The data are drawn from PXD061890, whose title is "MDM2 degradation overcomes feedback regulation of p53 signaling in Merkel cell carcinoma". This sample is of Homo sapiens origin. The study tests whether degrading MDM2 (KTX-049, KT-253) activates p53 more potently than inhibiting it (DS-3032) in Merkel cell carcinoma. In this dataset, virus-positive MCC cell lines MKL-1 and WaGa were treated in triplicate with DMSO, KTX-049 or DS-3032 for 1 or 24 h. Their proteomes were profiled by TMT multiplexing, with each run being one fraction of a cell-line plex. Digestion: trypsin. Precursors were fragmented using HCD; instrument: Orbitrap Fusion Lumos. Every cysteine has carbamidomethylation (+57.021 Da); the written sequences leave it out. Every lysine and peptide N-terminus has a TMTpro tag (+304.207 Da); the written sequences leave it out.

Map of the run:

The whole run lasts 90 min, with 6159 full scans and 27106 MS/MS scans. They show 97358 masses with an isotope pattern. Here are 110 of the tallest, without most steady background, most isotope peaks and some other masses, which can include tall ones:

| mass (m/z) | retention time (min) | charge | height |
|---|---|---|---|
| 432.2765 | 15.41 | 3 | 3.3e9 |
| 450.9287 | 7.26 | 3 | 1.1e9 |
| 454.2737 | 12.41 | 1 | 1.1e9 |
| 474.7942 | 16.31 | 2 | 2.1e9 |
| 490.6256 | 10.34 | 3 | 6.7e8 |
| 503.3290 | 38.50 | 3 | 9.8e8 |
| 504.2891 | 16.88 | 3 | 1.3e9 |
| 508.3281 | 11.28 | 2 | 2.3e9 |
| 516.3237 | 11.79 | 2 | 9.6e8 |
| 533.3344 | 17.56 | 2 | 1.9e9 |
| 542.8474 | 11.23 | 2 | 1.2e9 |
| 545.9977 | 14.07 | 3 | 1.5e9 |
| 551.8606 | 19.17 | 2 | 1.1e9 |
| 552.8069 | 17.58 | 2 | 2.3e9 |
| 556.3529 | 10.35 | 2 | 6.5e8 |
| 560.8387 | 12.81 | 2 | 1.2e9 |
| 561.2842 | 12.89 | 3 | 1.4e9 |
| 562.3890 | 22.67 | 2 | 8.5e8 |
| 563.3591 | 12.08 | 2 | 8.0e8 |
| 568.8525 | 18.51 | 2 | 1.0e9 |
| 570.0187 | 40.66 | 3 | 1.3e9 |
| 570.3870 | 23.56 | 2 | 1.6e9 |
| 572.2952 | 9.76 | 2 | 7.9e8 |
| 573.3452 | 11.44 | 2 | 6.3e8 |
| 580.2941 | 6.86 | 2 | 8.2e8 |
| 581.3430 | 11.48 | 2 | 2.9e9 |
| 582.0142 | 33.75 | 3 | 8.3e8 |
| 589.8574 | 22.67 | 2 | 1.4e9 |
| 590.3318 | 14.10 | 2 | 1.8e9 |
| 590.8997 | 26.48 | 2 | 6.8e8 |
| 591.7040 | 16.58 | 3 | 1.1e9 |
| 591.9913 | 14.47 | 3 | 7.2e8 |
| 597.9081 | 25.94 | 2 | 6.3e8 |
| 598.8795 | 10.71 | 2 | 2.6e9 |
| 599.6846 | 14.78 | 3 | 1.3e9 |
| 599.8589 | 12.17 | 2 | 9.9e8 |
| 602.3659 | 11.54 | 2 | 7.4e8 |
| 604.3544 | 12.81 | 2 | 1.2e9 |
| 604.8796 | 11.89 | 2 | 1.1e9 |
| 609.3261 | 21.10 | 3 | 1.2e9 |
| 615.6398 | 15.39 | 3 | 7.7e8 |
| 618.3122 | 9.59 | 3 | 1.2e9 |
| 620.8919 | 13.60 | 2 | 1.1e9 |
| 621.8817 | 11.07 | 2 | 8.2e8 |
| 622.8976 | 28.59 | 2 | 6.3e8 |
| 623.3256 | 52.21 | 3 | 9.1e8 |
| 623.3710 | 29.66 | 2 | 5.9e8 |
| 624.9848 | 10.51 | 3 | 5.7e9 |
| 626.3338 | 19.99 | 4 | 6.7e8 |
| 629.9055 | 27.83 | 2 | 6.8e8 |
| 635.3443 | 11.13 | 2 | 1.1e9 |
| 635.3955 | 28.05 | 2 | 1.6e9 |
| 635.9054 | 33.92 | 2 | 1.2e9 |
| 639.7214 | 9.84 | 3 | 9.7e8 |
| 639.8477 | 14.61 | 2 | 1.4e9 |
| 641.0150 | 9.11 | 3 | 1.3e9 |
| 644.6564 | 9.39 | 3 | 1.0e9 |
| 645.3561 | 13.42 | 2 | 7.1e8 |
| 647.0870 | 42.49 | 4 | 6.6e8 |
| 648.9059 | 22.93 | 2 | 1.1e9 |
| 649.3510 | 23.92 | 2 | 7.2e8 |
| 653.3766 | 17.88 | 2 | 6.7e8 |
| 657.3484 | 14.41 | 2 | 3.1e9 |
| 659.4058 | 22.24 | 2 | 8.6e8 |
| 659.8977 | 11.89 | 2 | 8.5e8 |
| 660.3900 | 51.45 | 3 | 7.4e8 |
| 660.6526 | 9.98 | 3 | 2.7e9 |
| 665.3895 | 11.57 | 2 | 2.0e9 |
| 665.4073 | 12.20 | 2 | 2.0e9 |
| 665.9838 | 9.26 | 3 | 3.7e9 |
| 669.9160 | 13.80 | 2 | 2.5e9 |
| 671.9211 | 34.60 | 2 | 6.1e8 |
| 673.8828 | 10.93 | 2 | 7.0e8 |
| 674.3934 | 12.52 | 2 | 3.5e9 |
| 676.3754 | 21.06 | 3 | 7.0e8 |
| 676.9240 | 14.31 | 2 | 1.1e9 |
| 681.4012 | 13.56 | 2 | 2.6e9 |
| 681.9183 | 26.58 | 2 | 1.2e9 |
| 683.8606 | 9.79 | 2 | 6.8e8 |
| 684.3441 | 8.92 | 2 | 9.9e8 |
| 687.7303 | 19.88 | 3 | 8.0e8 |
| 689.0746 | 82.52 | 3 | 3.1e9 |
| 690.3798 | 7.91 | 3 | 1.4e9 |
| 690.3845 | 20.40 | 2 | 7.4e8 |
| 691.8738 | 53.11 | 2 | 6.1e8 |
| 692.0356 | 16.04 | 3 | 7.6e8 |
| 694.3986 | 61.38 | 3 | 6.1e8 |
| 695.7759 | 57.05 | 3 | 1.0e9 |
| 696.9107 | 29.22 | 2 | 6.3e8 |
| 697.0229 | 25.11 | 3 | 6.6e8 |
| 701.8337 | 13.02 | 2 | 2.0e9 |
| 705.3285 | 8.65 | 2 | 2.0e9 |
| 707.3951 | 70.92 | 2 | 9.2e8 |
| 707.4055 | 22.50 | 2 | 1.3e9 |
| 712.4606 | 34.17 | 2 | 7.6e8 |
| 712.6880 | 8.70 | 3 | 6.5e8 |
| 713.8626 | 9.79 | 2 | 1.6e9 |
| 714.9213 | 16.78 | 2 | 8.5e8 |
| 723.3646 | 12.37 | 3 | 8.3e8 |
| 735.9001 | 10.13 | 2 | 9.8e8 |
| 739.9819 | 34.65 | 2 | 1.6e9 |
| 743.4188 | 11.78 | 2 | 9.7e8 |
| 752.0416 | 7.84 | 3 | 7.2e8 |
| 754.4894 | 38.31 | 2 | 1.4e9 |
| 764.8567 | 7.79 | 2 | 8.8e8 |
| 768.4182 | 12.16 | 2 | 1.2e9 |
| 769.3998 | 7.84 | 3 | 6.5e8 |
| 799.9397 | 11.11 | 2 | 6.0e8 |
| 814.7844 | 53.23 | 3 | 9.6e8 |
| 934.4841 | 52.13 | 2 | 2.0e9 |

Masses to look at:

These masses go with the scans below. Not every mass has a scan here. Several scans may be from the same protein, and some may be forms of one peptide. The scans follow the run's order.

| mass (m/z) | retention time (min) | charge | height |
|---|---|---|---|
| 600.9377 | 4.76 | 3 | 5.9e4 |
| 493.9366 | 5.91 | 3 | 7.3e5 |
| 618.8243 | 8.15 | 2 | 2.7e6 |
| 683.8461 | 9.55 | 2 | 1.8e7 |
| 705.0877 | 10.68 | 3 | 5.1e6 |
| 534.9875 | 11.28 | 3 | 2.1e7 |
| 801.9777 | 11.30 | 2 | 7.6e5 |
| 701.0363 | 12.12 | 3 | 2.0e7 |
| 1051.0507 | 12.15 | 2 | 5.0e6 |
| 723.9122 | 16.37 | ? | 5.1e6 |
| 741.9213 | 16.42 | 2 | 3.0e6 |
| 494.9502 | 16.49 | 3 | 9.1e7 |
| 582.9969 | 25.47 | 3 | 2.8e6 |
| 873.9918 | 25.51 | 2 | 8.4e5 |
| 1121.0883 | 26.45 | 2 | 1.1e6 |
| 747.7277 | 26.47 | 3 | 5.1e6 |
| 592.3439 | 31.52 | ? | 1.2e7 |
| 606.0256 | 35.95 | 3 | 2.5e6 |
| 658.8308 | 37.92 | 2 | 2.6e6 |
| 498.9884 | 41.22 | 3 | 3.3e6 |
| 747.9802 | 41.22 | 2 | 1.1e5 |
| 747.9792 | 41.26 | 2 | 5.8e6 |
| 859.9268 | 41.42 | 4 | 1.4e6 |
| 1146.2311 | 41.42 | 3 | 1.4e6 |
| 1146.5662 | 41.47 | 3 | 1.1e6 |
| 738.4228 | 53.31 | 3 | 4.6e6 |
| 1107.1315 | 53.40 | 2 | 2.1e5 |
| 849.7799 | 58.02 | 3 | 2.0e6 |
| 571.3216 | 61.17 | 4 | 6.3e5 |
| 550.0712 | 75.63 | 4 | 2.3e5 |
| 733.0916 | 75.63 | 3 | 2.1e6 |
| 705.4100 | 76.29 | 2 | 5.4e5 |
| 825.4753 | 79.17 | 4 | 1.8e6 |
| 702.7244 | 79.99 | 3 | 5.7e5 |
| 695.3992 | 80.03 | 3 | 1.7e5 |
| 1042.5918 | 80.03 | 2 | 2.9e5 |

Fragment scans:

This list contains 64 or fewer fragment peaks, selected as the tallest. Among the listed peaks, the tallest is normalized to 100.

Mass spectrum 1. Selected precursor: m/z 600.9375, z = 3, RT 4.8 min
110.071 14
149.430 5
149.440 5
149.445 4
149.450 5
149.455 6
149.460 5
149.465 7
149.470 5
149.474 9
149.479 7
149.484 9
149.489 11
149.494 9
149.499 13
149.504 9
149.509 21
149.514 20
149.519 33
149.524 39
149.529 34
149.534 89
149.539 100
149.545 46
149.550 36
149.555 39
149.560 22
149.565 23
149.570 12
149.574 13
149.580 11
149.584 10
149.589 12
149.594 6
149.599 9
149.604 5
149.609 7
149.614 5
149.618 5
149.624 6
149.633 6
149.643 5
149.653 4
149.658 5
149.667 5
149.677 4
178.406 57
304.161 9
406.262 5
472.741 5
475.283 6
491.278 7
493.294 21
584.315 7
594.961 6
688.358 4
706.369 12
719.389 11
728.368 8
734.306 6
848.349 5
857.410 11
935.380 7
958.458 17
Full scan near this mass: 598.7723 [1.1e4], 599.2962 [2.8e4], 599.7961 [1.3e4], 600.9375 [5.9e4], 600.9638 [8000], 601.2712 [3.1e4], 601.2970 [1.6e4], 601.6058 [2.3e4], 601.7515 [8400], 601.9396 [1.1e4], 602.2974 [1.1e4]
Fragment annotation:
m/z 304.161: y(2)
m/z 406.262: b(1)
m/z 475.283: b(2)-H2O
m/z 493.294: b(2)
m/z 719.389: b(4)
m/z 734.306: y(6)
m/z 848.349: y(7)
m/z 935.380: y(8)
Top candidate: TSPEM[Oxidation]SNSNNDER (90%)

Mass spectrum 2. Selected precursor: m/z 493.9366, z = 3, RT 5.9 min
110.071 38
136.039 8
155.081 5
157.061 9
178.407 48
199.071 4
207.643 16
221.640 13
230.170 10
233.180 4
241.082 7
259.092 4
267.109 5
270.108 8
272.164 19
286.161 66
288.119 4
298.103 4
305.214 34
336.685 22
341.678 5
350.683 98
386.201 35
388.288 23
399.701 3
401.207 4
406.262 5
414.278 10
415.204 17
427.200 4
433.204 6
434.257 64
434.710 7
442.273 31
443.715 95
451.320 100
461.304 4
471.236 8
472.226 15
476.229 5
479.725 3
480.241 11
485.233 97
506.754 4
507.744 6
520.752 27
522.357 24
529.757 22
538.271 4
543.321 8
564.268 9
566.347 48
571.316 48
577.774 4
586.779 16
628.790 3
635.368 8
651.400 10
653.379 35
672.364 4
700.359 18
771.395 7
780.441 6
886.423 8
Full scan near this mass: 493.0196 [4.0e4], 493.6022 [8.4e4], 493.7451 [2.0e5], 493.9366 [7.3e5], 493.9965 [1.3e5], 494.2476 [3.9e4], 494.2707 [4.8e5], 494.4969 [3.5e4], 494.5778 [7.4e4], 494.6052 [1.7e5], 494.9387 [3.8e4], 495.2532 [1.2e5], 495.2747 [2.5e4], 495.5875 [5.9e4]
Fragment annotation:
m/z 110.071: H immonium
m/z 221.640: b(1)++
m/z 286.161: b(2)++
m/z 305.214: cleaved tag
m/z 341.678: b(3)-H2O++
m/z 350.683: b(3)++
m/z 414.278: a(1)
m/z 415.204: b(4)++
m/z 442.273: b(1)
m/z 451.320: y(1)
m/z 479.725: b(5)++
m/z 522.357: y(2)
m/z 543.321: a(2)
m/z 571.316: b(2)
m/z 651.400: y(3)
m/z 672.364: a(3)
m/z 700.359: b(3)
m/z 780.441: y(4)
Top candidate: HEEEEAK (99%)

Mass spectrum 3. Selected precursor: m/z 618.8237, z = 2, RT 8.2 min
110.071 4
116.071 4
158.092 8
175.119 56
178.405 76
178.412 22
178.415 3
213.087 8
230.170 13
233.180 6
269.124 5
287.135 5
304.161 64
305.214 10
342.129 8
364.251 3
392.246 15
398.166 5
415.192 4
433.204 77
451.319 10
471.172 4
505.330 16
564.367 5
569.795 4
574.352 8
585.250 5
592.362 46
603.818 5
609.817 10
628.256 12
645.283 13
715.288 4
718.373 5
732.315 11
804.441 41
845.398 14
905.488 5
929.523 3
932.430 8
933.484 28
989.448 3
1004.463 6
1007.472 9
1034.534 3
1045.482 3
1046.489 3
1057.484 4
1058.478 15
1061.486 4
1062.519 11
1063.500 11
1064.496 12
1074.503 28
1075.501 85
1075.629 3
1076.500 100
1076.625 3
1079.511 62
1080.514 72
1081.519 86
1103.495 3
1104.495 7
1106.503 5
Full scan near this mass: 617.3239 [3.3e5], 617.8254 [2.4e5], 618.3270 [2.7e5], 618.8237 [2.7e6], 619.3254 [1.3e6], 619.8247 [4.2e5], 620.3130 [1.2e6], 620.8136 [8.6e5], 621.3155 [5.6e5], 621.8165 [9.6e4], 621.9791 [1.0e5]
Fragment annotation:
m/z 158.092: y(1)-NH3
m/z 175.119: y(1)
m/z 287.135: y(2)-NH3
m/z 304.161: y(2)
m/z 305.214: cleaved tag
m/z 342.129: internal-PDE
m/z 364.251: a(1)
m/z 392.246: b(1)
m/z 415.192: y(3)-H2O
m/z 433.204: y(3)
m/z 471.172: internal-PDEE
m/z 505.330: b(2)
m/z 564.367: a(3)
m/z 574.352: b(3)-H2O
m/z 592.362: b(3)
m/z 609.817: parent-H2O++
m/z 628.256: y(5)-NH3
m/z 645.283: y(5)
m/z 715.288: y(6)-NH3
m/z 732.315: y(6)
m/z 804.441: b(5)
m/z 845.398: y(7)
m/z 905.488: a(6)
m/z 933.484: b(6)
m/z 1034.534: a(7)
m/z 1062.519: b(7)
Top candidate: SLSPDEER (99%)

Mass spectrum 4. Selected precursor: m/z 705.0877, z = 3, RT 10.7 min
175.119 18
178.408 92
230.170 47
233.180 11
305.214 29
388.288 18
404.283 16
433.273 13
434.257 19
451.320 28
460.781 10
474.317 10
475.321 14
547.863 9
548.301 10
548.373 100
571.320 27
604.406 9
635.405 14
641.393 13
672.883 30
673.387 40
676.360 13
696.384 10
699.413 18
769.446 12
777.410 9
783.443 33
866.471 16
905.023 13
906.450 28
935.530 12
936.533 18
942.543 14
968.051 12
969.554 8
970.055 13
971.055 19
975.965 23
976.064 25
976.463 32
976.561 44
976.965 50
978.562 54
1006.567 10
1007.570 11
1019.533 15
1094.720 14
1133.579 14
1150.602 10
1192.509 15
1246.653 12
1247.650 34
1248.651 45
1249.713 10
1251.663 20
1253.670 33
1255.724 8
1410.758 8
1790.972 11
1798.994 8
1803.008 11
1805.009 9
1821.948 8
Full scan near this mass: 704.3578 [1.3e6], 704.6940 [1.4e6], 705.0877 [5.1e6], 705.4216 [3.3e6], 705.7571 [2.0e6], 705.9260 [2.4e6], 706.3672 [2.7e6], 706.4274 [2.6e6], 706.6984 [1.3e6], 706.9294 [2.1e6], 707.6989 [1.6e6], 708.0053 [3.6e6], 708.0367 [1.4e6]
Fragment annotation:
m/z 305.214: cleaved tag
m/z 434.257: b(1)
m/z 451.320: y(1)
m/z 547.863: y(4)++
m/z 548.301: b(2)
m/z 548.373: y(2)
m/z 604.406: y(5)++
m/z 676.360: b(3)
m/z 699.413: parent-NH3+++
m/z 777.410: b(4)
m/z 783.443: b(8)++
m/z 906.450: b(5)
m/z 1019.533: b(6)
m/z 1094.720: y(4)
m/z 1133.579: b(7)
Top candidate: ENQTEINKPK (99%)

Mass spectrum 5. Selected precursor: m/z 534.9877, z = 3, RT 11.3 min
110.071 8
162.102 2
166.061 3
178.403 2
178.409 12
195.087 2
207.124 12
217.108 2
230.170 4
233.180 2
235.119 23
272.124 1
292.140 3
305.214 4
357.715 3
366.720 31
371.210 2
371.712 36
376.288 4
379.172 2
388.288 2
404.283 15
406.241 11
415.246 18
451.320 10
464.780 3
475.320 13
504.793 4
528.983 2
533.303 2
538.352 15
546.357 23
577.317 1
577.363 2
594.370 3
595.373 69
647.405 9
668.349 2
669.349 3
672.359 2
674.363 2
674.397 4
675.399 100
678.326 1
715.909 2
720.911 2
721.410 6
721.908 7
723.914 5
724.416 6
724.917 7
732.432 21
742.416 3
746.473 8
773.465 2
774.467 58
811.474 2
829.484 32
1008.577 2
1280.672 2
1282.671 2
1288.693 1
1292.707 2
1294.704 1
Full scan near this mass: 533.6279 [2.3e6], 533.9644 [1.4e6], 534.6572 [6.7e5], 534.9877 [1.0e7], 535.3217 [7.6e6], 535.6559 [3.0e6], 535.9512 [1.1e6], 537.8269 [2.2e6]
Fragment annotation:
m/z 110.071: H immonium
m/z 195.087: internal-HG
m/z 207.124: internal-PH-CO
m/z 235.119: internal-PH
m/z 272.124: internal-AAE
m/z 292.140: internal-PHG
m/z 305.214: cleaved tag
m/z 357.715: y(4)-H2O++
m/z 366.720: y(4)++
m/z 376.288: a(1)
m/z 379.172: internal-PHGS
m/z 404.283: b(1)
m/z 406.241: y(5)-H2O++
m/z 415.246: y(5)++
m/z 451.320: y(1)
m/z 464.780: y(6)++
m/z 475.320: b(2)
m/z 504.793: b(7)++
m/z 528.983: parent-H2O+++
m/z 533.303: b(8)++
m/z 538.352: y(2)
m/z 546.357: b(3)
m/z 577.363: y(3)-H2O
m/z 595.373: y(3)
m/z 647.405: a(4)
m/z 675.399: b(4)
m/z 732.432: y(4)
m/z 746.473: a(5)
m/z 774.467: b(5)
m/z 811.474: y(5)-H2O
m/z 829.484: y(5)
m/z 1008.577: b(7)
Top candidate: VAAEVPHGSK (99%)

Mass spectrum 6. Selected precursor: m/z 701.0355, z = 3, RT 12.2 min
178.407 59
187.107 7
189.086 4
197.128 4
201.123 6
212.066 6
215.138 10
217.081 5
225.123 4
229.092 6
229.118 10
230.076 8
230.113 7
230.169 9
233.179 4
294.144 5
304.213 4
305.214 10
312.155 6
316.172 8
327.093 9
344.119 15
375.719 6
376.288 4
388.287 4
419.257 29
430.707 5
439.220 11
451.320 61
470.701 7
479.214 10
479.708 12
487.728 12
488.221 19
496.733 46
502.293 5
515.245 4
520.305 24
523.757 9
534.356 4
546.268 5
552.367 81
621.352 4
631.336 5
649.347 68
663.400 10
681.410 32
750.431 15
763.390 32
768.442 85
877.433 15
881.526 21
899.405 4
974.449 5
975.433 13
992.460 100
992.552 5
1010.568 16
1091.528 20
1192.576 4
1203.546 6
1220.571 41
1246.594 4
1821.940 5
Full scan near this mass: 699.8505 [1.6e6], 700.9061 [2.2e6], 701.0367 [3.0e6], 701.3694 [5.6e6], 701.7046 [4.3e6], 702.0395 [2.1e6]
Fragment annotation:
m/z 189.086: internal-SE-CO
m/z 201.123: internal-IS
m/z 217.081: internal-SE
m/z 229.092: internal-NN
m/z 229.118: internal-VE
m/z 230.076: internal-ND
m/z 305.214: cleaved tag
m/z 344.119: internal-NND
m/z 375.719: y(4)-H2O++
m/z 419.257: b(1)
m/z 451.320: y(1)
m/z 502.293: b(2)-H2O
m/z 520.305: b(2)
m/z 534.356: y(2)-H2O
m/z 552.367: y(2)
m/z 621.352: a(3)
m/z 631.336: b(3)-H2O
m/z 649.347: b(3)
m/z 663.400: y(3)-H2O
m/z 681.410: y(3)
m/z 750.431: y(4)-H2O
m/z 763.390: b(4)
m/z 768.442: y(4)
m/z 877.433: b(5)
m/z 881.526: y(5)
m/z 974.449: b(6)-H2O
m/z 975.433: b(6)-NH3
m/z 992.460: b(6)
m/z 992.552: y(6)-H2O
m/z 1010.568: y(6)
m/z 1091.528: b(7)
m/z 1192.576: a(8)
m/z 1203.546: b(8)-NH3
m/z 1220.571: b(8)
Top candidate: NTENNDVEISETK (99%)

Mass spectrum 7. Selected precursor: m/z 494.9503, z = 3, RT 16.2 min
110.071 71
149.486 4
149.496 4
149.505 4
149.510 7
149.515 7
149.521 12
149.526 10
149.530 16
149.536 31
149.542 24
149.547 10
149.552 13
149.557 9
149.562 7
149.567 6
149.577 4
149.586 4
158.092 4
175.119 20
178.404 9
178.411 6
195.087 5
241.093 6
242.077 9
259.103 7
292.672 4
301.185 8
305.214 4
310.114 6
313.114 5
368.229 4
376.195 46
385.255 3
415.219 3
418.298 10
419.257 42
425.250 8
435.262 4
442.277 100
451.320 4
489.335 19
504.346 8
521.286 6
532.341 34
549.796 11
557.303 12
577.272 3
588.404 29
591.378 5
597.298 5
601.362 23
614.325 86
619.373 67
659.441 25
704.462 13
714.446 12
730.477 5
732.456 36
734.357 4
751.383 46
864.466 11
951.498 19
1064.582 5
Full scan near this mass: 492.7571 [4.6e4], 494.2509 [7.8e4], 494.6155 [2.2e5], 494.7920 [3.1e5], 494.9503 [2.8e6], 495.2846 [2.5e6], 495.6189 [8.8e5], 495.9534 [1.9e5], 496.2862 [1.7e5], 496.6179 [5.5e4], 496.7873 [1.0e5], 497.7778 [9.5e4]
Fragment annotation:
m/z 110.071: H immonium
m/z 158.092: y(1)-NH3
m/z 175.119: y(1)
m/z 195.087: internal-HG
m/z 305.214: cleaved tag
m/z 310.114: internal-HGD
m/z 368.229: y(3)-NH3
m/z 376.195: y(7)++
m/z 385.255: y(3)
m/z 419.257: b(1)
m/z 425.250: y(4)-NH3
m/z 435.262: b(5)++
m/z 442.277: y(4)
m/z 504.346: a(2)
m/z 521.286: b(7)++
m/z 532.341: b(2)
m/z 549.796: b(8)++
m/z 557.303: y(5)
m/z 591.378: a(3)
m/z 597.298: y(6)-NH3
m/z 601.362: b(3)-H2O
m/z 614.325: y(6)
m/z 619.373: b(3)
m/z 704.462: a(4)
m/z 714.446: b(4)-H2O
m/z 732.456: b(4)
m/z 734.357: y(7)-NH3
m/z 751.383: y(7)
m/z 864.466: y(8)
m/z 951.498: y(9)
m/z 1064.582: y(10)
Top candidate: NISLHGDGPLR (99%)

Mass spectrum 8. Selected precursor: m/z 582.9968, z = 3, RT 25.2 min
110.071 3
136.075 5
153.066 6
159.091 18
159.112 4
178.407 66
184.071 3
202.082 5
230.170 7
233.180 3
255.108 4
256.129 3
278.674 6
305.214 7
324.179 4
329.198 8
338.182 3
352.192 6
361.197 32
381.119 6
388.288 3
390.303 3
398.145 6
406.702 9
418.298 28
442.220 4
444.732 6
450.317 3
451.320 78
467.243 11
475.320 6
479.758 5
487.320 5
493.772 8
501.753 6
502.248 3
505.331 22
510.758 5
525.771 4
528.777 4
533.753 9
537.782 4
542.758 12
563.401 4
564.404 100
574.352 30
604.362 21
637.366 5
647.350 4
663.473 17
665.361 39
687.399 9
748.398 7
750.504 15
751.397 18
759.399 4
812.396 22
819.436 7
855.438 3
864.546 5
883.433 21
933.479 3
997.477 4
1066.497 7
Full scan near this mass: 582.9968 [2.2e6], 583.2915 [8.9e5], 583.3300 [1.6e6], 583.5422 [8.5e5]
Fragment annotation:
m/z 184.071: internal-NS-H2O
m/z 202.082: internal-NS
m/z 305.214: cleaved tag
m/z 390.303: a(1)
m/z 418.298: b(1)
m/z 451.320: y(1)
m/z 487.320: b(2)-H2O
m/z 505.331: b(2)
m/z 564.404: y(2)
m/z 637.366: a(3)
m/z 647.350: b(3)-H2O
m/z 663.473: y(3)
m/z 665.361: b(3)
m/z 748.398: b(4)-CH4SO
m/z 750.504: y(4)
m/z 812.396: b(4)
m/z 819.436: b(5)-CH4SO
m/z 855.438: a(5)
m/z 864.546: y(5)
m/z 883.433: b(5)
m/z 933.479: b(6)-CH4SO
m/z 997.477: b(6)
m/z 1066.497: b(7)-H2O
Top candidate: LSCM[Oxidation]ANSVIK (99%)

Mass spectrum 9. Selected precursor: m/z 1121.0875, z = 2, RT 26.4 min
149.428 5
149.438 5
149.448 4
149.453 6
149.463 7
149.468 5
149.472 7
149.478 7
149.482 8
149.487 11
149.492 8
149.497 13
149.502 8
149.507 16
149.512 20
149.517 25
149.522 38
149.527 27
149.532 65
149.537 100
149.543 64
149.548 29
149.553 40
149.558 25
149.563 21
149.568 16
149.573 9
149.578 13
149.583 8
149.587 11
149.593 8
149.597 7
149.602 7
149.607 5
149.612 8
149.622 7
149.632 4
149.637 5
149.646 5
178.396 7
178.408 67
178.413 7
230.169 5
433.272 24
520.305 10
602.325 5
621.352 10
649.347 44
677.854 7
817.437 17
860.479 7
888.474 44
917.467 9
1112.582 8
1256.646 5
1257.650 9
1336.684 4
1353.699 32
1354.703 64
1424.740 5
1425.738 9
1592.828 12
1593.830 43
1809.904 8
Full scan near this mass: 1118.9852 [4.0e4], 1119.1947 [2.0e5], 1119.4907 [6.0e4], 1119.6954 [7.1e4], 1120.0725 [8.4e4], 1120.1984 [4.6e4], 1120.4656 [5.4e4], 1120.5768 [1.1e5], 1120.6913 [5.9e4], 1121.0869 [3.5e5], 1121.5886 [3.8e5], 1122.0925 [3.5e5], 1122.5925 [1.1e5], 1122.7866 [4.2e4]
Fragment annotation:
m/z 433.272: b(1)
m/z 520.305: b(2)
m/z 602.325: y(5)
m/z 621.352: a(3)
m/z 649.347: b(3)
m/z 817.437: b(5)
m/z 860.479: a(6)
m/z 888.474: b(6)
m/z 917.467: y(8)
m/z 1112.582: parent-NH3++
m/z 1256.646: y(11)
m/z 1336.684: y(12)-NH3
m/z 1353.699: y(12)
m/z 1424.740: y(13)
m/z 1592.828: y(15)
Top candidate: QSEPAAPPLEVSEEQVAR (90%)

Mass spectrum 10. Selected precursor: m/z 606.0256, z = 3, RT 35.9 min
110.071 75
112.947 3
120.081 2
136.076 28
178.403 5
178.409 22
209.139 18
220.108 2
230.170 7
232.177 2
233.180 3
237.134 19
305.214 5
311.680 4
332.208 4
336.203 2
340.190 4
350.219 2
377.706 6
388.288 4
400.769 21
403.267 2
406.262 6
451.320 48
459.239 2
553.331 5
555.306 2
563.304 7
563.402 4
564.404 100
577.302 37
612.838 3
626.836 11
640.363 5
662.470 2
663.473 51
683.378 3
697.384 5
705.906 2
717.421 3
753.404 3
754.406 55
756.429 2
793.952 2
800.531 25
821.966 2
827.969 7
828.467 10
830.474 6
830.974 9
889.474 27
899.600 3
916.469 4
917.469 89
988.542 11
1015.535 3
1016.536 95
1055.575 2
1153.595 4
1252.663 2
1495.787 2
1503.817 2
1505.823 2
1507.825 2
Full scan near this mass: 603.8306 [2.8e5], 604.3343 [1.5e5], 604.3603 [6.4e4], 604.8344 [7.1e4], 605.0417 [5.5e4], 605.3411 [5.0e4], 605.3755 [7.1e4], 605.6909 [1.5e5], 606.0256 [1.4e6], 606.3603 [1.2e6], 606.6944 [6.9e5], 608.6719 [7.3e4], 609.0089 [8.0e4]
Fragment annotation:
m/z 110.071: H immonium
m/z 120.081: F immonium
m/z 136.076: Y immonium
m/z 209.139: internal-VH-CO
m/z 237.134: internal-VH
m/z 305.214: cleaved tag
m/z 336.203: internal-VHV
m/z 350.219: internal-HVL
m/z 400.769: y(4)++
m/z 406.262: b(1)
m/z 451.320: y(1)
m/z 553.331: b(2)
m/z 564.404: y(2)
m/z 577.302: b(8)++
m/z 626.836: b(9)++
m/z 640.363: b(3)
m/z 663.473: y(3)
m/z 683.378: b(10)++
m/z 697.384: b(4)
m/z 705.906: y(10)++
m/z 754.406: b(5)
m/z 800.531: y(4)
m/z 889.474: a(6)
m/z 899.600: y(5)
m/z 917.469: b(6)
m/z 988.542: a(7)
m/z 1016.536: b(7)
m/z 1153.595: b(8)
m/z 1252.663: b(9)
Top candidate: TFSGGYVHVLK (99%)

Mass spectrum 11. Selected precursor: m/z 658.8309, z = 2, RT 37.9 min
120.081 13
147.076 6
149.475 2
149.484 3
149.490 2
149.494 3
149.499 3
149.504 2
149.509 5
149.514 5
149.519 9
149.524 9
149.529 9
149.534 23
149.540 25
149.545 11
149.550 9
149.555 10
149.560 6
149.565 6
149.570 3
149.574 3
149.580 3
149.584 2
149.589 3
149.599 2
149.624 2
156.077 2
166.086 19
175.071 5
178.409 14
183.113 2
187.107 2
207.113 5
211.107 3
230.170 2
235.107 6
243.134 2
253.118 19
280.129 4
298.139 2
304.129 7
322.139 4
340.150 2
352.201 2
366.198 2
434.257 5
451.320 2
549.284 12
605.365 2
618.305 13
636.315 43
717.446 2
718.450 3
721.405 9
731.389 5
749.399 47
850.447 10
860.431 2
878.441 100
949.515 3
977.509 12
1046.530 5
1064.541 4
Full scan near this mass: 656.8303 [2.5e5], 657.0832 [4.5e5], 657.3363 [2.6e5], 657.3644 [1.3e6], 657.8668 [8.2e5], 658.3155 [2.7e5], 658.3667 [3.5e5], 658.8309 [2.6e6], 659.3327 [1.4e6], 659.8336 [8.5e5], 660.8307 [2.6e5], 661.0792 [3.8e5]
Fragment annotation:
m/z 120.081: F immonium
m/z 147.076: internal-SS-CO
m/z 166.086: y(1)
m/z 175.071: internal-SS
m/z 187.107: internal-VS
m/z 235.107: y(2)-H2O
m/z 243.134: internal-LE
m/z 253.118: y(2)
m/z 322.139: y(3)-H2O
m/z 340.150: y(3)
m/z 434.257: b(1)
m/z 549.284: b(2)
m/z 618.305: b(3)-H2O
m/z 636.315: b(3)
m/z 721.405: a(4)
m/z 731.389: b(4)-H2O
m/z 749.399: b(4)
m/z 850.447: a(5)
m/z 860.431: b(5)-H2O
m/z 878.441: b(5)
m/z 949.515: a(6)
m/z 977.509: b(6)
m/z 1046.530: b(7)-H2O
m/z 1064.541: b(7)
Top candidate: EDSLEVSSF (99%)

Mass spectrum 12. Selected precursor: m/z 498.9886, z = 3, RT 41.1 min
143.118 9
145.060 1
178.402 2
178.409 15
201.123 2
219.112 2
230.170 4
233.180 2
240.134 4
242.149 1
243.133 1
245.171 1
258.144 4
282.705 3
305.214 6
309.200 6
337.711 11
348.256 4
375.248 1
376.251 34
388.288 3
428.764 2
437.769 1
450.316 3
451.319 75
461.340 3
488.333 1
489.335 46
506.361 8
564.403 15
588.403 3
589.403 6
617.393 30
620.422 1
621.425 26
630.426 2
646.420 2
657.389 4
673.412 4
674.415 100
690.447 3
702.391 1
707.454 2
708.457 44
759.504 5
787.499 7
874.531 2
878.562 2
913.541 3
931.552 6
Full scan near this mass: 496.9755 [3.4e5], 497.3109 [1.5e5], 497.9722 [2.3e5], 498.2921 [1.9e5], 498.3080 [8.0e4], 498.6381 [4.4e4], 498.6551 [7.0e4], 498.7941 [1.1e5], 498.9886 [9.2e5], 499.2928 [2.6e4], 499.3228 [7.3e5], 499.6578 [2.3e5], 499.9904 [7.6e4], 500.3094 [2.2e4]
Fragment annotation:
m/z 145.060: internal-SG
m/z 201.123: internal-IS
m/z 240.134: internal-GIS-H2O
m/z 242.149: internal-LQ
m/z 258.144: internal-GIS
m/z 282.705: y(2)++
m/z 305.214: cleaved tag
m/z 348.256: a(1)
m/z 376.251: b(1)
m/z 451.319: y(1)
m/z 461.340: a(2)
m/z 489.335: b(2)
m/z 564.403: y(2)
m/z 589.403: a(3)
m/z 617.393: b(3)
m/z 621.425: y(3)
m/z 646.420: a(4)
m/z 657.389: b(4)-NH3
m/z 674.415: b(4)
m/z 690.447: y(4)-H2O
m/z 708.457: y(4)
m/z 759.504: a(5)
m/z 787.499: b(5)
m/z 874.531: b(6)
m/z 878.562: y(6)
m/z 913.541: b(7)-H2O
m/z 931.552: b(7)
Top candidate: ALQGISGLK (99%)

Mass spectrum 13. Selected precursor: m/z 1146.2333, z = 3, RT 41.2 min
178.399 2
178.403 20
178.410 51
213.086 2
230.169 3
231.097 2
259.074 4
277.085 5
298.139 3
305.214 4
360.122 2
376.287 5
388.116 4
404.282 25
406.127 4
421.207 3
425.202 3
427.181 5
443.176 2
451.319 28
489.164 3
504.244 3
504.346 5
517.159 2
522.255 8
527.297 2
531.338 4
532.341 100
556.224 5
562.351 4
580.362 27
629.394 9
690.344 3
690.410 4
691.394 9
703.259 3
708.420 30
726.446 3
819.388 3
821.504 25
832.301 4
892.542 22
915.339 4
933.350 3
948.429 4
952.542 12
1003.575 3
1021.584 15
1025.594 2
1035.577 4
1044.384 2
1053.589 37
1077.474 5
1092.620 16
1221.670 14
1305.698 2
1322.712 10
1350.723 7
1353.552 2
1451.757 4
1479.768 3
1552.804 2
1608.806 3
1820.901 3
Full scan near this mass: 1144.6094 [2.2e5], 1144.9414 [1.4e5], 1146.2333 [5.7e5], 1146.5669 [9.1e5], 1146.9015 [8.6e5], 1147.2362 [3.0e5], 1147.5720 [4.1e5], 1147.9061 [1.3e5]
Fragment annotation:
m/z 213.086: internal-ET-H2O
m/z 231.097: internal-ET
m/z 259.074: internal-EM[Oxidation]-H2O
m/z 277.085: internal-EM[Oxidation]
m/z 298.139: internal-PAE
m/z 305.214: cleaved tag
m/z 376.287: a(1)
m/z 388.116: internal-EEM[Oxidation]-H2O
m/z 404.282: b(1)
m/z 406.127: internal-EEM[Oxidation]
m/z 421.207: internal-PPPE
m/z 425.202: internal-PPET
m/z 427.181: internal-PAEE
m/z 451.319: y(1)
m/z 504.346: a(2)
m/z 522.255: internal-PPPET
m/z 532.341: b(2)
m/z 556.224: internal-PAEEE
m/z 562.351: y(2)-H2O
m/z 580.362: y(2)
m/z 629.394: b(3)
m/z 690.410: y(3)-H2O
m/z 691.394: y(3)-NH3
m/z 703.259: internal-PAEEEM[Oxidation]
m/z 708.420: y(3)
m/z 726.446: b(4)
m/z 821.504: y(4)
m/z 892.542: y(5)
m/z 952.542: b(6)
m/z 1003.575: y(6)-H2O
m/z 1021.584: y(6)
m/z 1025.594: a(7)
m/z 1035.577: b(7)-H2O
m/z 1053.589: b(7)
m/z 1092.620: y(7)
m/z 1221.670: b(9)
m/z 1322.712: y(9)
m/z 1350.723: b(10)
m/z 1451.757: y(10)
m/z 1479.768: b(11)
m/z 1552.804: y(11)
m/z 1608.806: b(12)
Top candidate: VQPPPETPAEEEM[Oxidation]ETETEAEALQEK (99%)

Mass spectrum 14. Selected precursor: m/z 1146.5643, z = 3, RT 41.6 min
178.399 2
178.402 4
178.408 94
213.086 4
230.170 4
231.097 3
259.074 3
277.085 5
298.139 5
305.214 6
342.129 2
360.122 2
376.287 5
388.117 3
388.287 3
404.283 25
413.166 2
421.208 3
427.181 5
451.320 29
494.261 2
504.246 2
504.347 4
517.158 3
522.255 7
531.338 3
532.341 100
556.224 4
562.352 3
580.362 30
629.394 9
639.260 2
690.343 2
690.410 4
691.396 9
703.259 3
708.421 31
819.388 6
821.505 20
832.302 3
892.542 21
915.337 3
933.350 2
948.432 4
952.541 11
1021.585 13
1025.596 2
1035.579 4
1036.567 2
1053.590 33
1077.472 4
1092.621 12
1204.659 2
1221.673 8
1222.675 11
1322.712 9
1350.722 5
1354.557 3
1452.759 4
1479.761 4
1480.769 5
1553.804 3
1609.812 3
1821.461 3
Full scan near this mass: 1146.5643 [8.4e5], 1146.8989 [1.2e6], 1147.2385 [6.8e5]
Fragment annotation:
m/z 213.086: internal-ET-H2O
m/z 231.097: internal-ET
m/z 259.074: internal-EM[Oxidation]-H2O
m/z 277.085: internal-EM[Oxidation]
m/z 298.139: internal-PAE
m/z 305.214: cleaved tag
m/z 376.287: a(1)
m/z 404.283: b(1)
m/z 421.208: internal-PPPE
m/z 427.181: internal-PAEE
m/z 451.320: y(1)
m/z 504.347: a(2)
m/z 522.255: internal-PPPET
m/z 532.341: b(2)
m/z 556.224: internal-PAEEE
m/z 562.352: y(2)-H2O
m/z 580.362: y(2)
m/z 629.394: b(3)
m/z 690.410: y(3)-H2O
m/z 691.396: y(3)-NH3
m/z 703.259: internal-PAEEEM[Oxidation]
m/z 708.421: y(3)
m/z 821.505: y(4)
m/z 892.542: y(5)
m/z 952.541: b(6)
m/z 1021.585: y(6)
m/z 1025.596: a(7)
m/z 1035.579: b(7)-H2O
m/z 1036.567: b(7)-NH3
m/z 1053.590: b(7)
m/z 1092.621: y(7)
m/z 1204.659: b(9)-NH3
m/z 1221.673: b(9)
m/z 1222.675: b(9) isotope
m/z 1322.712: y(9)
m/z 1350.722: b(10)
m/z 1479.761: b(11)
m/z 1480.769: b(11) isotope
Top candidate: VQPPPETPAEEEM[Oxidation]ETETEAEALQEK at M+1 (99%)

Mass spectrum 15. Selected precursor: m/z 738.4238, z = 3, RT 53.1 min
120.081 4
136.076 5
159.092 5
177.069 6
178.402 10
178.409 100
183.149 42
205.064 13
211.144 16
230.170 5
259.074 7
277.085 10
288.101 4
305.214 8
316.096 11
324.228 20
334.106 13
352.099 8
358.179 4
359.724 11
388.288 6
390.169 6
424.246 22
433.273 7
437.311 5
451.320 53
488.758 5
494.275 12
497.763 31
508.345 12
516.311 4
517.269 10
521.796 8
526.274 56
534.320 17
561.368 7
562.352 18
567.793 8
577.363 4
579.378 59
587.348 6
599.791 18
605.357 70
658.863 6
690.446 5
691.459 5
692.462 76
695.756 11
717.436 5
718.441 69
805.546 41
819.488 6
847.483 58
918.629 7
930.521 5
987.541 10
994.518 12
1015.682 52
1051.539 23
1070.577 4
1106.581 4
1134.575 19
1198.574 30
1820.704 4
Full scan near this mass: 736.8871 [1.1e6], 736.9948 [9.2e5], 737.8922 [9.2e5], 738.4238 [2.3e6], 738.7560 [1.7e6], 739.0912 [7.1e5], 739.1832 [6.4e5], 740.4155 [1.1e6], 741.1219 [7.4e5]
Fragment annotation:
m/z 177.069: internal-M[Oxidation]G-CO
m/z 183.149: internal-PL-CO
m/z 205.064: internal-M[Oxidation]G
m/z 211.144: internal-PL
m/z 259.074: internal-EM[Oxidation]-H2O
m/z 277.085: internal-EM[Oxidation]
m/z 305.214: cleaved tag
m/z 316.096: internal-EM[Oxidation]G-H2O
m/z 324.228: internal-PLL
m/z 334.106: internal-EM[Oxidation]G
m/z 352.099: internal-M[Oxidation]GM[Oxidation]
m/z 358.179: internal-M[Oxidation]PL
m/z 390.169: internal-LEM[Oxidation]
m/z 433.273: b(2)
m/z 437.311: internal-PLLL
m/z 451.320: y(1)
m/z 508.345: y(6)++
m/z 516.311: b(3)-H2O
m/z 534.320: b(3)
m/z 561.368: y(2)-H2O
m/z 562.352: y(2)-NH3
m/z 577.363: a(4)
m/z 579.378: y(2)
m/z 587.348: b(4)-H2O
m/z 605.357: b(4)
m/z 690.446: a(5)
m/z 692.462: y(3)
m/z 718.441: b(5)
m/z 805.546: y(4)
m/z 819.488: a(6)
m/z 847.483: b(6)
m/z 918.629: y(5)
m/z 930.521: b(7)-CH4SO
m/z 987.541: b(8)-CH4SO
m/z 994.518: b(7)
m/z 1015.682: y(6)
m/z 1051.539: b(8)
m/z 1134.575: b(9)-CH4SO
m/z 1198.574: b(9)
Top candidate: GATALEM[Oxidation]GM[Oxidation]PLLLQK (99%)

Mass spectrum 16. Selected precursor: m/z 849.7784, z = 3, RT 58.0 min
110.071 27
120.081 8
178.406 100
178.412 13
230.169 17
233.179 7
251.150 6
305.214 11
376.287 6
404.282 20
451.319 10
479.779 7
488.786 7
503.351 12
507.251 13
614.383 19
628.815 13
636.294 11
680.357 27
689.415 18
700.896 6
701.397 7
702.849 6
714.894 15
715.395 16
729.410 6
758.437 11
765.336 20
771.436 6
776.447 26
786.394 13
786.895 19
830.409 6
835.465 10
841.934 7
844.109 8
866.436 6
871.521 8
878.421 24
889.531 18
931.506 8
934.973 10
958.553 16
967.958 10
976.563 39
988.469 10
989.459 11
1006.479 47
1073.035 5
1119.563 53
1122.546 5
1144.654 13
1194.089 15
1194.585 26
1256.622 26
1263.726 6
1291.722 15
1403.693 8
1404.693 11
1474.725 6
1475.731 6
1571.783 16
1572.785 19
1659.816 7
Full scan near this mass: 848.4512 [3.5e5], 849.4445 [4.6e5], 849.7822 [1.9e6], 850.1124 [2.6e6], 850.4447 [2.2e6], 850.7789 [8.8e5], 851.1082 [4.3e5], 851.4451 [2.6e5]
Fragment annotation:
m/z 110.071: H immonium
m/z 120.081: F immonium
m/z 251.150: internal-HL
m/z 305.214: cleaved tag
m/z 376.287: a(1)
m/z 404.282: b(1)
m/z 503.351: b(2)
m/z 507.251: y(5)
m/z 628.815: y(11)++
m/z 636.294: y(6)
m/z 689.415: b(4)
m/z 714.894: b(11)++
m/z 715.395: b(11)++ isotope
m/z 758.437: b(5)-H2O
m/z 765.336: y(7)
m/z 771.436: b(12)++
m/z 776.447: b(5)
m/z 786.394: y(14)++
m/z 786.895: y(14)++ isotope
m/z 835.465: b(13)++
m/z 844.109: parent-NH3+++
m/z 871.521: b(6)-H2O
m/z 878.421: y(8)
m/z 889.531: b(6)
m/z 958.553: b(7)-H2O
m/z 976.563: b(7)
m/z 988.469: y(9)-H2O
m/z 989.459: y(9)-NH3
m/z 1006.479: y(9)
m/z 1119.563: y(10)
m/z 1144.654: b(9)
m/z 1256.622: y(11)
m/z 1263.726: a(10)
m/z 1291.722: b(10)
m/z 1403.693: y(12)
m/z 1404.693: y(12) isotope
m/z 1474.725: y(13)
m/z 1475.731: y(13) isotope
m/z 1571.783: y(14)
m/z 1572.785: y(14) isotope
Top candidate: VVGESLSPAFHLQLEESTGSR (90%)

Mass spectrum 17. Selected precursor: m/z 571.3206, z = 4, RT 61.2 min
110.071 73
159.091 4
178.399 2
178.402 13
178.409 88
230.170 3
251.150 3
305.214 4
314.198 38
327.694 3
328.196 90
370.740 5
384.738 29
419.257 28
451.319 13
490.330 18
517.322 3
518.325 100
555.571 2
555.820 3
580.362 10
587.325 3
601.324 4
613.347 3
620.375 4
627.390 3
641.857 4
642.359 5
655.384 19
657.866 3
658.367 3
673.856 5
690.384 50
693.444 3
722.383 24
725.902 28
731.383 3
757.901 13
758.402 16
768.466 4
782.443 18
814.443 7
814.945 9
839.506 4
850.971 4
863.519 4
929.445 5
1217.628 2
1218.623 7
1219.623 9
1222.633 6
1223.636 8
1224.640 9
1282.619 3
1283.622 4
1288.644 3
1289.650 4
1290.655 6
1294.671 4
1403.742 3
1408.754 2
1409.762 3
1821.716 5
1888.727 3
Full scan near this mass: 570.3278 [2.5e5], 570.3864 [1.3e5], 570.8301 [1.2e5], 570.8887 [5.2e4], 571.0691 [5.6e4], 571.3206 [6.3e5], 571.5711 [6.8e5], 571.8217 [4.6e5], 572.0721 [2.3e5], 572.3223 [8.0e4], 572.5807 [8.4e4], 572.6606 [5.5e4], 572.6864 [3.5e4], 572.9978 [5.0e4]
Fragment annotation: none
Top candidate: none found

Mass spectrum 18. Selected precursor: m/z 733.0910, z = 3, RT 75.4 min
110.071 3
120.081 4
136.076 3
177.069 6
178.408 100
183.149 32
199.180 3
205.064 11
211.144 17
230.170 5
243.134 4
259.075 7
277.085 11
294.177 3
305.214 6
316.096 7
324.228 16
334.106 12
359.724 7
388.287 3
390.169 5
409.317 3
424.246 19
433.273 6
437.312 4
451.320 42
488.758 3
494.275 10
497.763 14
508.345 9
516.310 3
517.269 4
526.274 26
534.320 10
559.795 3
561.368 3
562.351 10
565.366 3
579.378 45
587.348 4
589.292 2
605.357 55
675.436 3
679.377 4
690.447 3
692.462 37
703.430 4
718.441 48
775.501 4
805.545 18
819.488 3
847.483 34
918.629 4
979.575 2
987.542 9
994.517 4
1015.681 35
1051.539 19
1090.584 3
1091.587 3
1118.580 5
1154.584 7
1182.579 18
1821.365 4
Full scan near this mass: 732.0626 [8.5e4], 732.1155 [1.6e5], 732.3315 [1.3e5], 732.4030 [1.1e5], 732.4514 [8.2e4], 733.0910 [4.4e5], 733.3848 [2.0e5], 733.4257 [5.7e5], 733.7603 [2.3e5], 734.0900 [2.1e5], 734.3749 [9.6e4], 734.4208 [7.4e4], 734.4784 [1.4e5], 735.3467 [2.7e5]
Against scan 15, the neutral mass is about 16.00 Da lighter. Shared peaks include that scan's b(8), y(1), y(2), y(3), y(4), y(5), y(6) and y(6)++. Shifted by that mass: that scan's b(9) to 1182.579.
Fragment annotation:
m/z 177.069: internal-M[Oxidation]G-CO
m/z 183.149: internal-PL-CO
m/z 205.064: internal-M[Oxidation]G
m/z 211.144: internal-PL
m/z 243.134: internal-LE
m/z 259.075: internal-EM[Oxidation]-H2O
m/z 277.085: internal-EM[Oxidation]
m/z 305.214: cleaved tag
m/z 316.096: internal-EM[Oxidation]G-H2O
m/z 324.228: internal-PLL
m/z 334.106: internal-EM[Oxidation]G
m/z 390.169: internal-LEM[Oxidation]
m/z 433.273: b(2)
m/z 437.312: internal-PLLL
m/z 451.320: y(1)
m/z 508.345: y(6)++
m/z 516.310: b(3)-H2O
m/z 534.320: b(3)
m/z 561.368: y(2)-H2O
m/z 562.351: y(2)-NH3
m/z 579.378: y(2)
m/z 587.348: b(4)-H2O
m/z 605.357: b(4)
m/z 675.436: y(3)-NH3
m/z 690.447: a(5)
m/z 692.462: y(3)
m/z 718.441: b(5)
m/z 805.545: y(4)
m/z 819.488: a(6)
m/z 847.483: b(6)
m/z 918.629: y(5)
m/z 987.542: b(8)-CH4SO
m/z 994.517: b(7)
m/z 1015.681: y(6)
m/z 1051.539: b(8)
m/z 1118.580: b(9)-CH4SO
m/z 1154.584: a(9)
m/z 1182.579: b(9)
Top candidate: GATALEM[Oxidation]GMPLLLQK (99%)

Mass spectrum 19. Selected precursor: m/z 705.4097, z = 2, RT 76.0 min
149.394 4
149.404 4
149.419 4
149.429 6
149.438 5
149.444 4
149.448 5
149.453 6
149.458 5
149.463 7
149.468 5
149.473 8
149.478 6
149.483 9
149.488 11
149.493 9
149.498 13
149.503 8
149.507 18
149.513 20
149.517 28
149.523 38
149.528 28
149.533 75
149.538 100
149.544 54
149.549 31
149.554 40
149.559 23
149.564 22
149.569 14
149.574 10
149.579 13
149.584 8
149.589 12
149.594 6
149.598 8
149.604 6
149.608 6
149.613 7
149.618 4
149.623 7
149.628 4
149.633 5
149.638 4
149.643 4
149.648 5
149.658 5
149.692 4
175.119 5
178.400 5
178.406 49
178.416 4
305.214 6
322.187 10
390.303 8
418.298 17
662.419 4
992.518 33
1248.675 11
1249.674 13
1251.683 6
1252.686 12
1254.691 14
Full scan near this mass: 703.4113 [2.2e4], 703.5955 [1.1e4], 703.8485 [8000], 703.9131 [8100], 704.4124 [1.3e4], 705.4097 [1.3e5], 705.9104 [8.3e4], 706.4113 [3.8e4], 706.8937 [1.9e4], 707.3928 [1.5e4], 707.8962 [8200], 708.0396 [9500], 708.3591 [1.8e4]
Fragment annotation:
m/z 175.119: y(1)
m/z 305.214: cleaved tag
m/z 322.187: y(2)
m/z 390.303: a(1)
m/z 418.298: b(1)
m/z 662.419: b(3)
m/z 992.518: y(8)
Top candidate: LPFLPSEFR (30%)

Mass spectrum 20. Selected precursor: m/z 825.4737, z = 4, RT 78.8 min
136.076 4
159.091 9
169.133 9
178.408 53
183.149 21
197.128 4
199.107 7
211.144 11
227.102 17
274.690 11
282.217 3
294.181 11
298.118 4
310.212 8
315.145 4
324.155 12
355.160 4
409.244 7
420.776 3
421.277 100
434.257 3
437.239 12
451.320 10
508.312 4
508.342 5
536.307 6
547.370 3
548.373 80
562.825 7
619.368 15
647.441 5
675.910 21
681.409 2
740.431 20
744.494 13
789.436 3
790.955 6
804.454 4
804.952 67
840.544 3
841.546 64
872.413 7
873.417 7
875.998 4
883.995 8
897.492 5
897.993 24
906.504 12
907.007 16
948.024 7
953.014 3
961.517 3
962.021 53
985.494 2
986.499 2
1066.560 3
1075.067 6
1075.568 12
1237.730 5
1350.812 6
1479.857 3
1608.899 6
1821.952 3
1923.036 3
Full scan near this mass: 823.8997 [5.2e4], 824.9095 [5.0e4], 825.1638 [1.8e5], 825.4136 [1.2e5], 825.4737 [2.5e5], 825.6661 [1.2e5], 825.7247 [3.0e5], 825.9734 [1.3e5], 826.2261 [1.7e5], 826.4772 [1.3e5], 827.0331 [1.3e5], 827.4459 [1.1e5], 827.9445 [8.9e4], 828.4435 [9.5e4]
Fragment annotation:
m/z 159.091: W immonium
m/z 169.133: internal-VP-CO
m/z 183.149: internal-PL-CO
m/z 197.128: internal-VP
m/z 199.107: internal-PE-CO
m/z 211.144: internal-PL
m/z 227.102: internal-PE
m/z 274.690: y(2)++
m/z 294.181: internal-VPP
m/z 310.212: internal-PLV
m/z 315.145: internal-WQ
m/z 324.155: internal-PEP
m/z 355.160: internal-QPE
m/z 421.277: y(5)++
m/z 434.257: b(1)
m/z 437.239: internal-PEPL
m/z 451.320: y(1)
m/z 536.307: internal-PEPLV
m/z 548.373: y(2)
m/z 562.825: b(4)++
m/z 619.368: b(5)++
m/z 647.441: y(3)
m/z 675.910: b(6)++
m/z 740.431: b(7)++
m/z 744.494: y(4)
m/z 804.952: b(8)++
m/z 841.546: y(5)
m/z 897.993: b(9)++
m/z 953.014: b(10)-H2O++
m/z 962.021: b(10)++
m/z 1066.560: b(12)-NH3++
m/z 1075.067: b(12)++
m/z 1075.568: b(12)++ isotope
m/z 1237.730: b(5)
m/z 1350.812: b(6)
m/z 1479.857: b(7)
m/z 1608.899: b(8)
m/z 1923.036: b(10)
Top candidate: EKEELIEEWQPEPLVPPVPK (99%)

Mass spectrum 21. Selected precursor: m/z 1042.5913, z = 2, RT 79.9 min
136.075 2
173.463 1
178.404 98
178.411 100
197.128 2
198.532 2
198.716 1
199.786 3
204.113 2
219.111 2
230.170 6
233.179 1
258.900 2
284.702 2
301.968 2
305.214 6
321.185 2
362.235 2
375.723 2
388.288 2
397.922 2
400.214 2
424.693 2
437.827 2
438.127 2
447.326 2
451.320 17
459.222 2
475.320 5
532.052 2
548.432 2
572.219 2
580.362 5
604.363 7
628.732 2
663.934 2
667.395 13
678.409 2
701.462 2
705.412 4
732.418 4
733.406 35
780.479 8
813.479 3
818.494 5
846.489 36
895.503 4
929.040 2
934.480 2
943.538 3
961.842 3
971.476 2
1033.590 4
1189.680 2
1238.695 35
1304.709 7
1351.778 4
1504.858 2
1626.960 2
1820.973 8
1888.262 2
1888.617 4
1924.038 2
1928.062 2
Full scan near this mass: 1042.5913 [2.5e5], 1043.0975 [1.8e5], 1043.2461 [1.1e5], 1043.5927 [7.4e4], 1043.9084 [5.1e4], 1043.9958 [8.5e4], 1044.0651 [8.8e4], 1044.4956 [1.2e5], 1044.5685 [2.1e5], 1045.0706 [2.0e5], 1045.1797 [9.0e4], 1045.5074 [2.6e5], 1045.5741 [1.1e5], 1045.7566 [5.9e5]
Fragment annotation:
m/z 305.214: cleaved tag
m/z 362.235: b(1)
m/z 447.326: a(2)
m/z 451.320: y(1)
m/z 459.222: internal-PVFD
m/z 475.320: b(2)
m/z 580.362: y(2)
m/z 604.363: b(3)
m/z 667.395: y(3)
m/z 705.412: a(4)
m/z 733.406: b(4)
m/z 780.479: y(4)
m/z 818.494: a(5)
m/z 846.489: b(5)
m/z 895.503: y(5)
m/z 943.538: b(6)
m/z 1033.590: parent-H2O++
m/z 1189.680: b(8)
m/z 1238.695: y(8)
m/z 1304.709: b(9)
m/z 1351.778: y(9)
Top candidate: GLEEIPVFDISEK (99%)

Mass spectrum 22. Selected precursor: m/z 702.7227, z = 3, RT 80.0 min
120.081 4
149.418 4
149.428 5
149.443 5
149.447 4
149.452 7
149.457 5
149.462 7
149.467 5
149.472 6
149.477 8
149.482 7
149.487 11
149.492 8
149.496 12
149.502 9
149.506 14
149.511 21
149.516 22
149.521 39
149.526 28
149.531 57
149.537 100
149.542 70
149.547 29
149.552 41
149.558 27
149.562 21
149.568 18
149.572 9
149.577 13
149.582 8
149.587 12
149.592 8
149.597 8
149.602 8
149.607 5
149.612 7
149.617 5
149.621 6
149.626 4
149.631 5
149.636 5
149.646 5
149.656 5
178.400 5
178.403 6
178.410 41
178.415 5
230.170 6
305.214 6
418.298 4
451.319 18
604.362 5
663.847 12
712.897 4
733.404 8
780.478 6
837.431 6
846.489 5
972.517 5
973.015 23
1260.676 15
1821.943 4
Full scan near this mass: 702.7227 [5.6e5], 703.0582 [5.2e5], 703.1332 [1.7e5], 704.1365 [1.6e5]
Fragment annotation:
m/z 120.081: F immonium
m/z 305.214: cleaved tag
m/z 451.319: y(1)
m/z 604.362: b(3)
m/z 733.404: b(4)
m/z 780.478: y(4)
m/z 846.489: b(5)
m/z 1260.676: y(8)
Top candidate: GLEEIPVFDISEK with a sodium ion in place of a proton (+21.982 Da) (unlocalised) (40%)

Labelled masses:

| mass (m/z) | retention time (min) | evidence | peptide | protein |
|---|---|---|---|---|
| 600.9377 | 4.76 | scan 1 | TSPEM[Oxidation]SNSNNDER | RIF1 |
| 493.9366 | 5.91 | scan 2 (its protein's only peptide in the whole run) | HEEEEAK | PSMA4 (rests on one peptide) |
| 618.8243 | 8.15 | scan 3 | SLSPDEER | RIF1 |
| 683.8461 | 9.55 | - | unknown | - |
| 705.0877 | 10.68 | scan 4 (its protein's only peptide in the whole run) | ENQTEINKPK | ASPM (rests on one peptide) |
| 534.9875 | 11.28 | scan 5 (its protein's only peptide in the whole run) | VAAEVPHGSK | WIZ (or a close relative) (rests on one peptide) |
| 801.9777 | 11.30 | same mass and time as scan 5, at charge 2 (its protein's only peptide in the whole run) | VAAEVPHGSK | WIZ (or a close relative) (rests on one peptide) |
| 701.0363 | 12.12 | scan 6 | NTENNDVEISETK | RIF1 |
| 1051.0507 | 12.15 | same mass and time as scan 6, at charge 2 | NTENNDVEISETK | RIF1 |
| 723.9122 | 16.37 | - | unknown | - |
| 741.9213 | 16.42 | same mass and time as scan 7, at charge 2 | NISLHGDGPLR | PELP1 |
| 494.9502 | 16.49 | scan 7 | NISLHGDGPLR | PELP1 |
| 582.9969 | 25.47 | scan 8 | LSCM[Oxidation]ANSVIK | RIF1 |
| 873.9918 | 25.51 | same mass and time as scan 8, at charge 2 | LSCM[Oxidation]ANSVIK | RIF1 |
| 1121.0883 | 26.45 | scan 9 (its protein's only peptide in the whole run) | QSEPAAPPLEVSEEQVAR | UBAC2 (rests on one peptide) |
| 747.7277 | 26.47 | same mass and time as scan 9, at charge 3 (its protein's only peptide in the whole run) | QSEPAAPPLEVSEEQVAR | UBAC2 (rests on one peptide) |
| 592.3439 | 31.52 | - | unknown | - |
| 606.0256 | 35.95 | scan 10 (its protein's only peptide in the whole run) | TFSGGYVHVLK | SPATA2L (rests on one peptide) |
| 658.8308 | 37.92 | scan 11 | EDSLEVSSF | PELP1 |
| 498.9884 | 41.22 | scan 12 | ALQGISGLK | SPTLC1 |
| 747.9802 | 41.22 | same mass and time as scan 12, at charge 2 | ALQGISGLK | SPTLC1 |
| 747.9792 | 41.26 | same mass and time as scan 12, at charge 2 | ALQGISGLK | SPTLC1 |
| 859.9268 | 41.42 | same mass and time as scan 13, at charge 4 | VQPPPETPAEEEM[Oxidation]ETETEAEALQEK | PELP1 |
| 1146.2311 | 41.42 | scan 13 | VQPPPETPAEEEM[Oxidation]ETETEAEALQEK | PELP1 |
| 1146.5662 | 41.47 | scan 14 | VQPPPETPAEEEM[Oxidation]ETETEAEALQEK at M+1 | PELP1 |
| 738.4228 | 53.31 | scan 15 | GATALEM[Oxidation]GM[Oxidation]PLLLQK | RIF1 |
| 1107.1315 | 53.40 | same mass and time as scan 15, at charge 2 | GATALEM[Oxidation]GM[Oxidation]PLLLQK | RIF1 |
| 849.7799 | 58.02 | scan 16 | VVGESLSPAFHLQLEESTGSR | SPTLC1 |
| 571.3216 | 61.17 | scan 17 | unknown | - |
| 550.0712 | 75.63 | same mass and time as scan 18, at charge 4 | GATALEM[Oxidation]GMPLLLQK | RIF1 |
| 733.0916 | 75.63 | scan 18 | GATALEM[Oxidation]GMPLLLQK | RIF1 |
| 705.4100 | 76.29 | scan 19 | LPFLPSEFR (only a guess) | LRR1, if the peptide is right |
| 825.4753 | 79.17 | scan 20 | EKEELIEEWQPEPLVPPVPK | SPTLC1 |
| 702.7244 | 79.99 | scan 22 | GLEEIPVFDISEK, carrying a sodium ion in place of a proton (+21.982 Da) at an undetermined site (only a guess) | RIF1, if the peptide is right |
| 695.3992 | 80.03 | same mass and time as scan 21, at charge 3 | GLEEIPVFDISEK | RIF1 |
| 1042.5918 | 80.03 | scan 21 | GLEEIPVFDISEK | RIF1 |

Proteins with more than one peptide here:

- Scans 1, 3, 6, 8, 15, 18 and 21: 6 peptides of Telomere-associated protein RIF1 (RIF1, Q5UIP0). These scans cover residues 203-217, 1161-1173, 1751-1763, 2370-2382, 2391-2398 and 2448-2457 of its 2472 residues. Scan 22 may belong here too.
- Scans 7, 11, 13 and 14: 3 peptides of Proline-, glutamic acid- and leucine-rich protein 1 (PELP1, Q8IZL8). These scans cover residues 355-365, 611-619 and 1076-1100 of its 1130 residues.
- Scans 12, 16 and 20: 3 peptides of Serine palmitoyltransferase 1 (SPTLC1, O15269). These scans cover residues 56-75 and 376-405 of its 473 residues.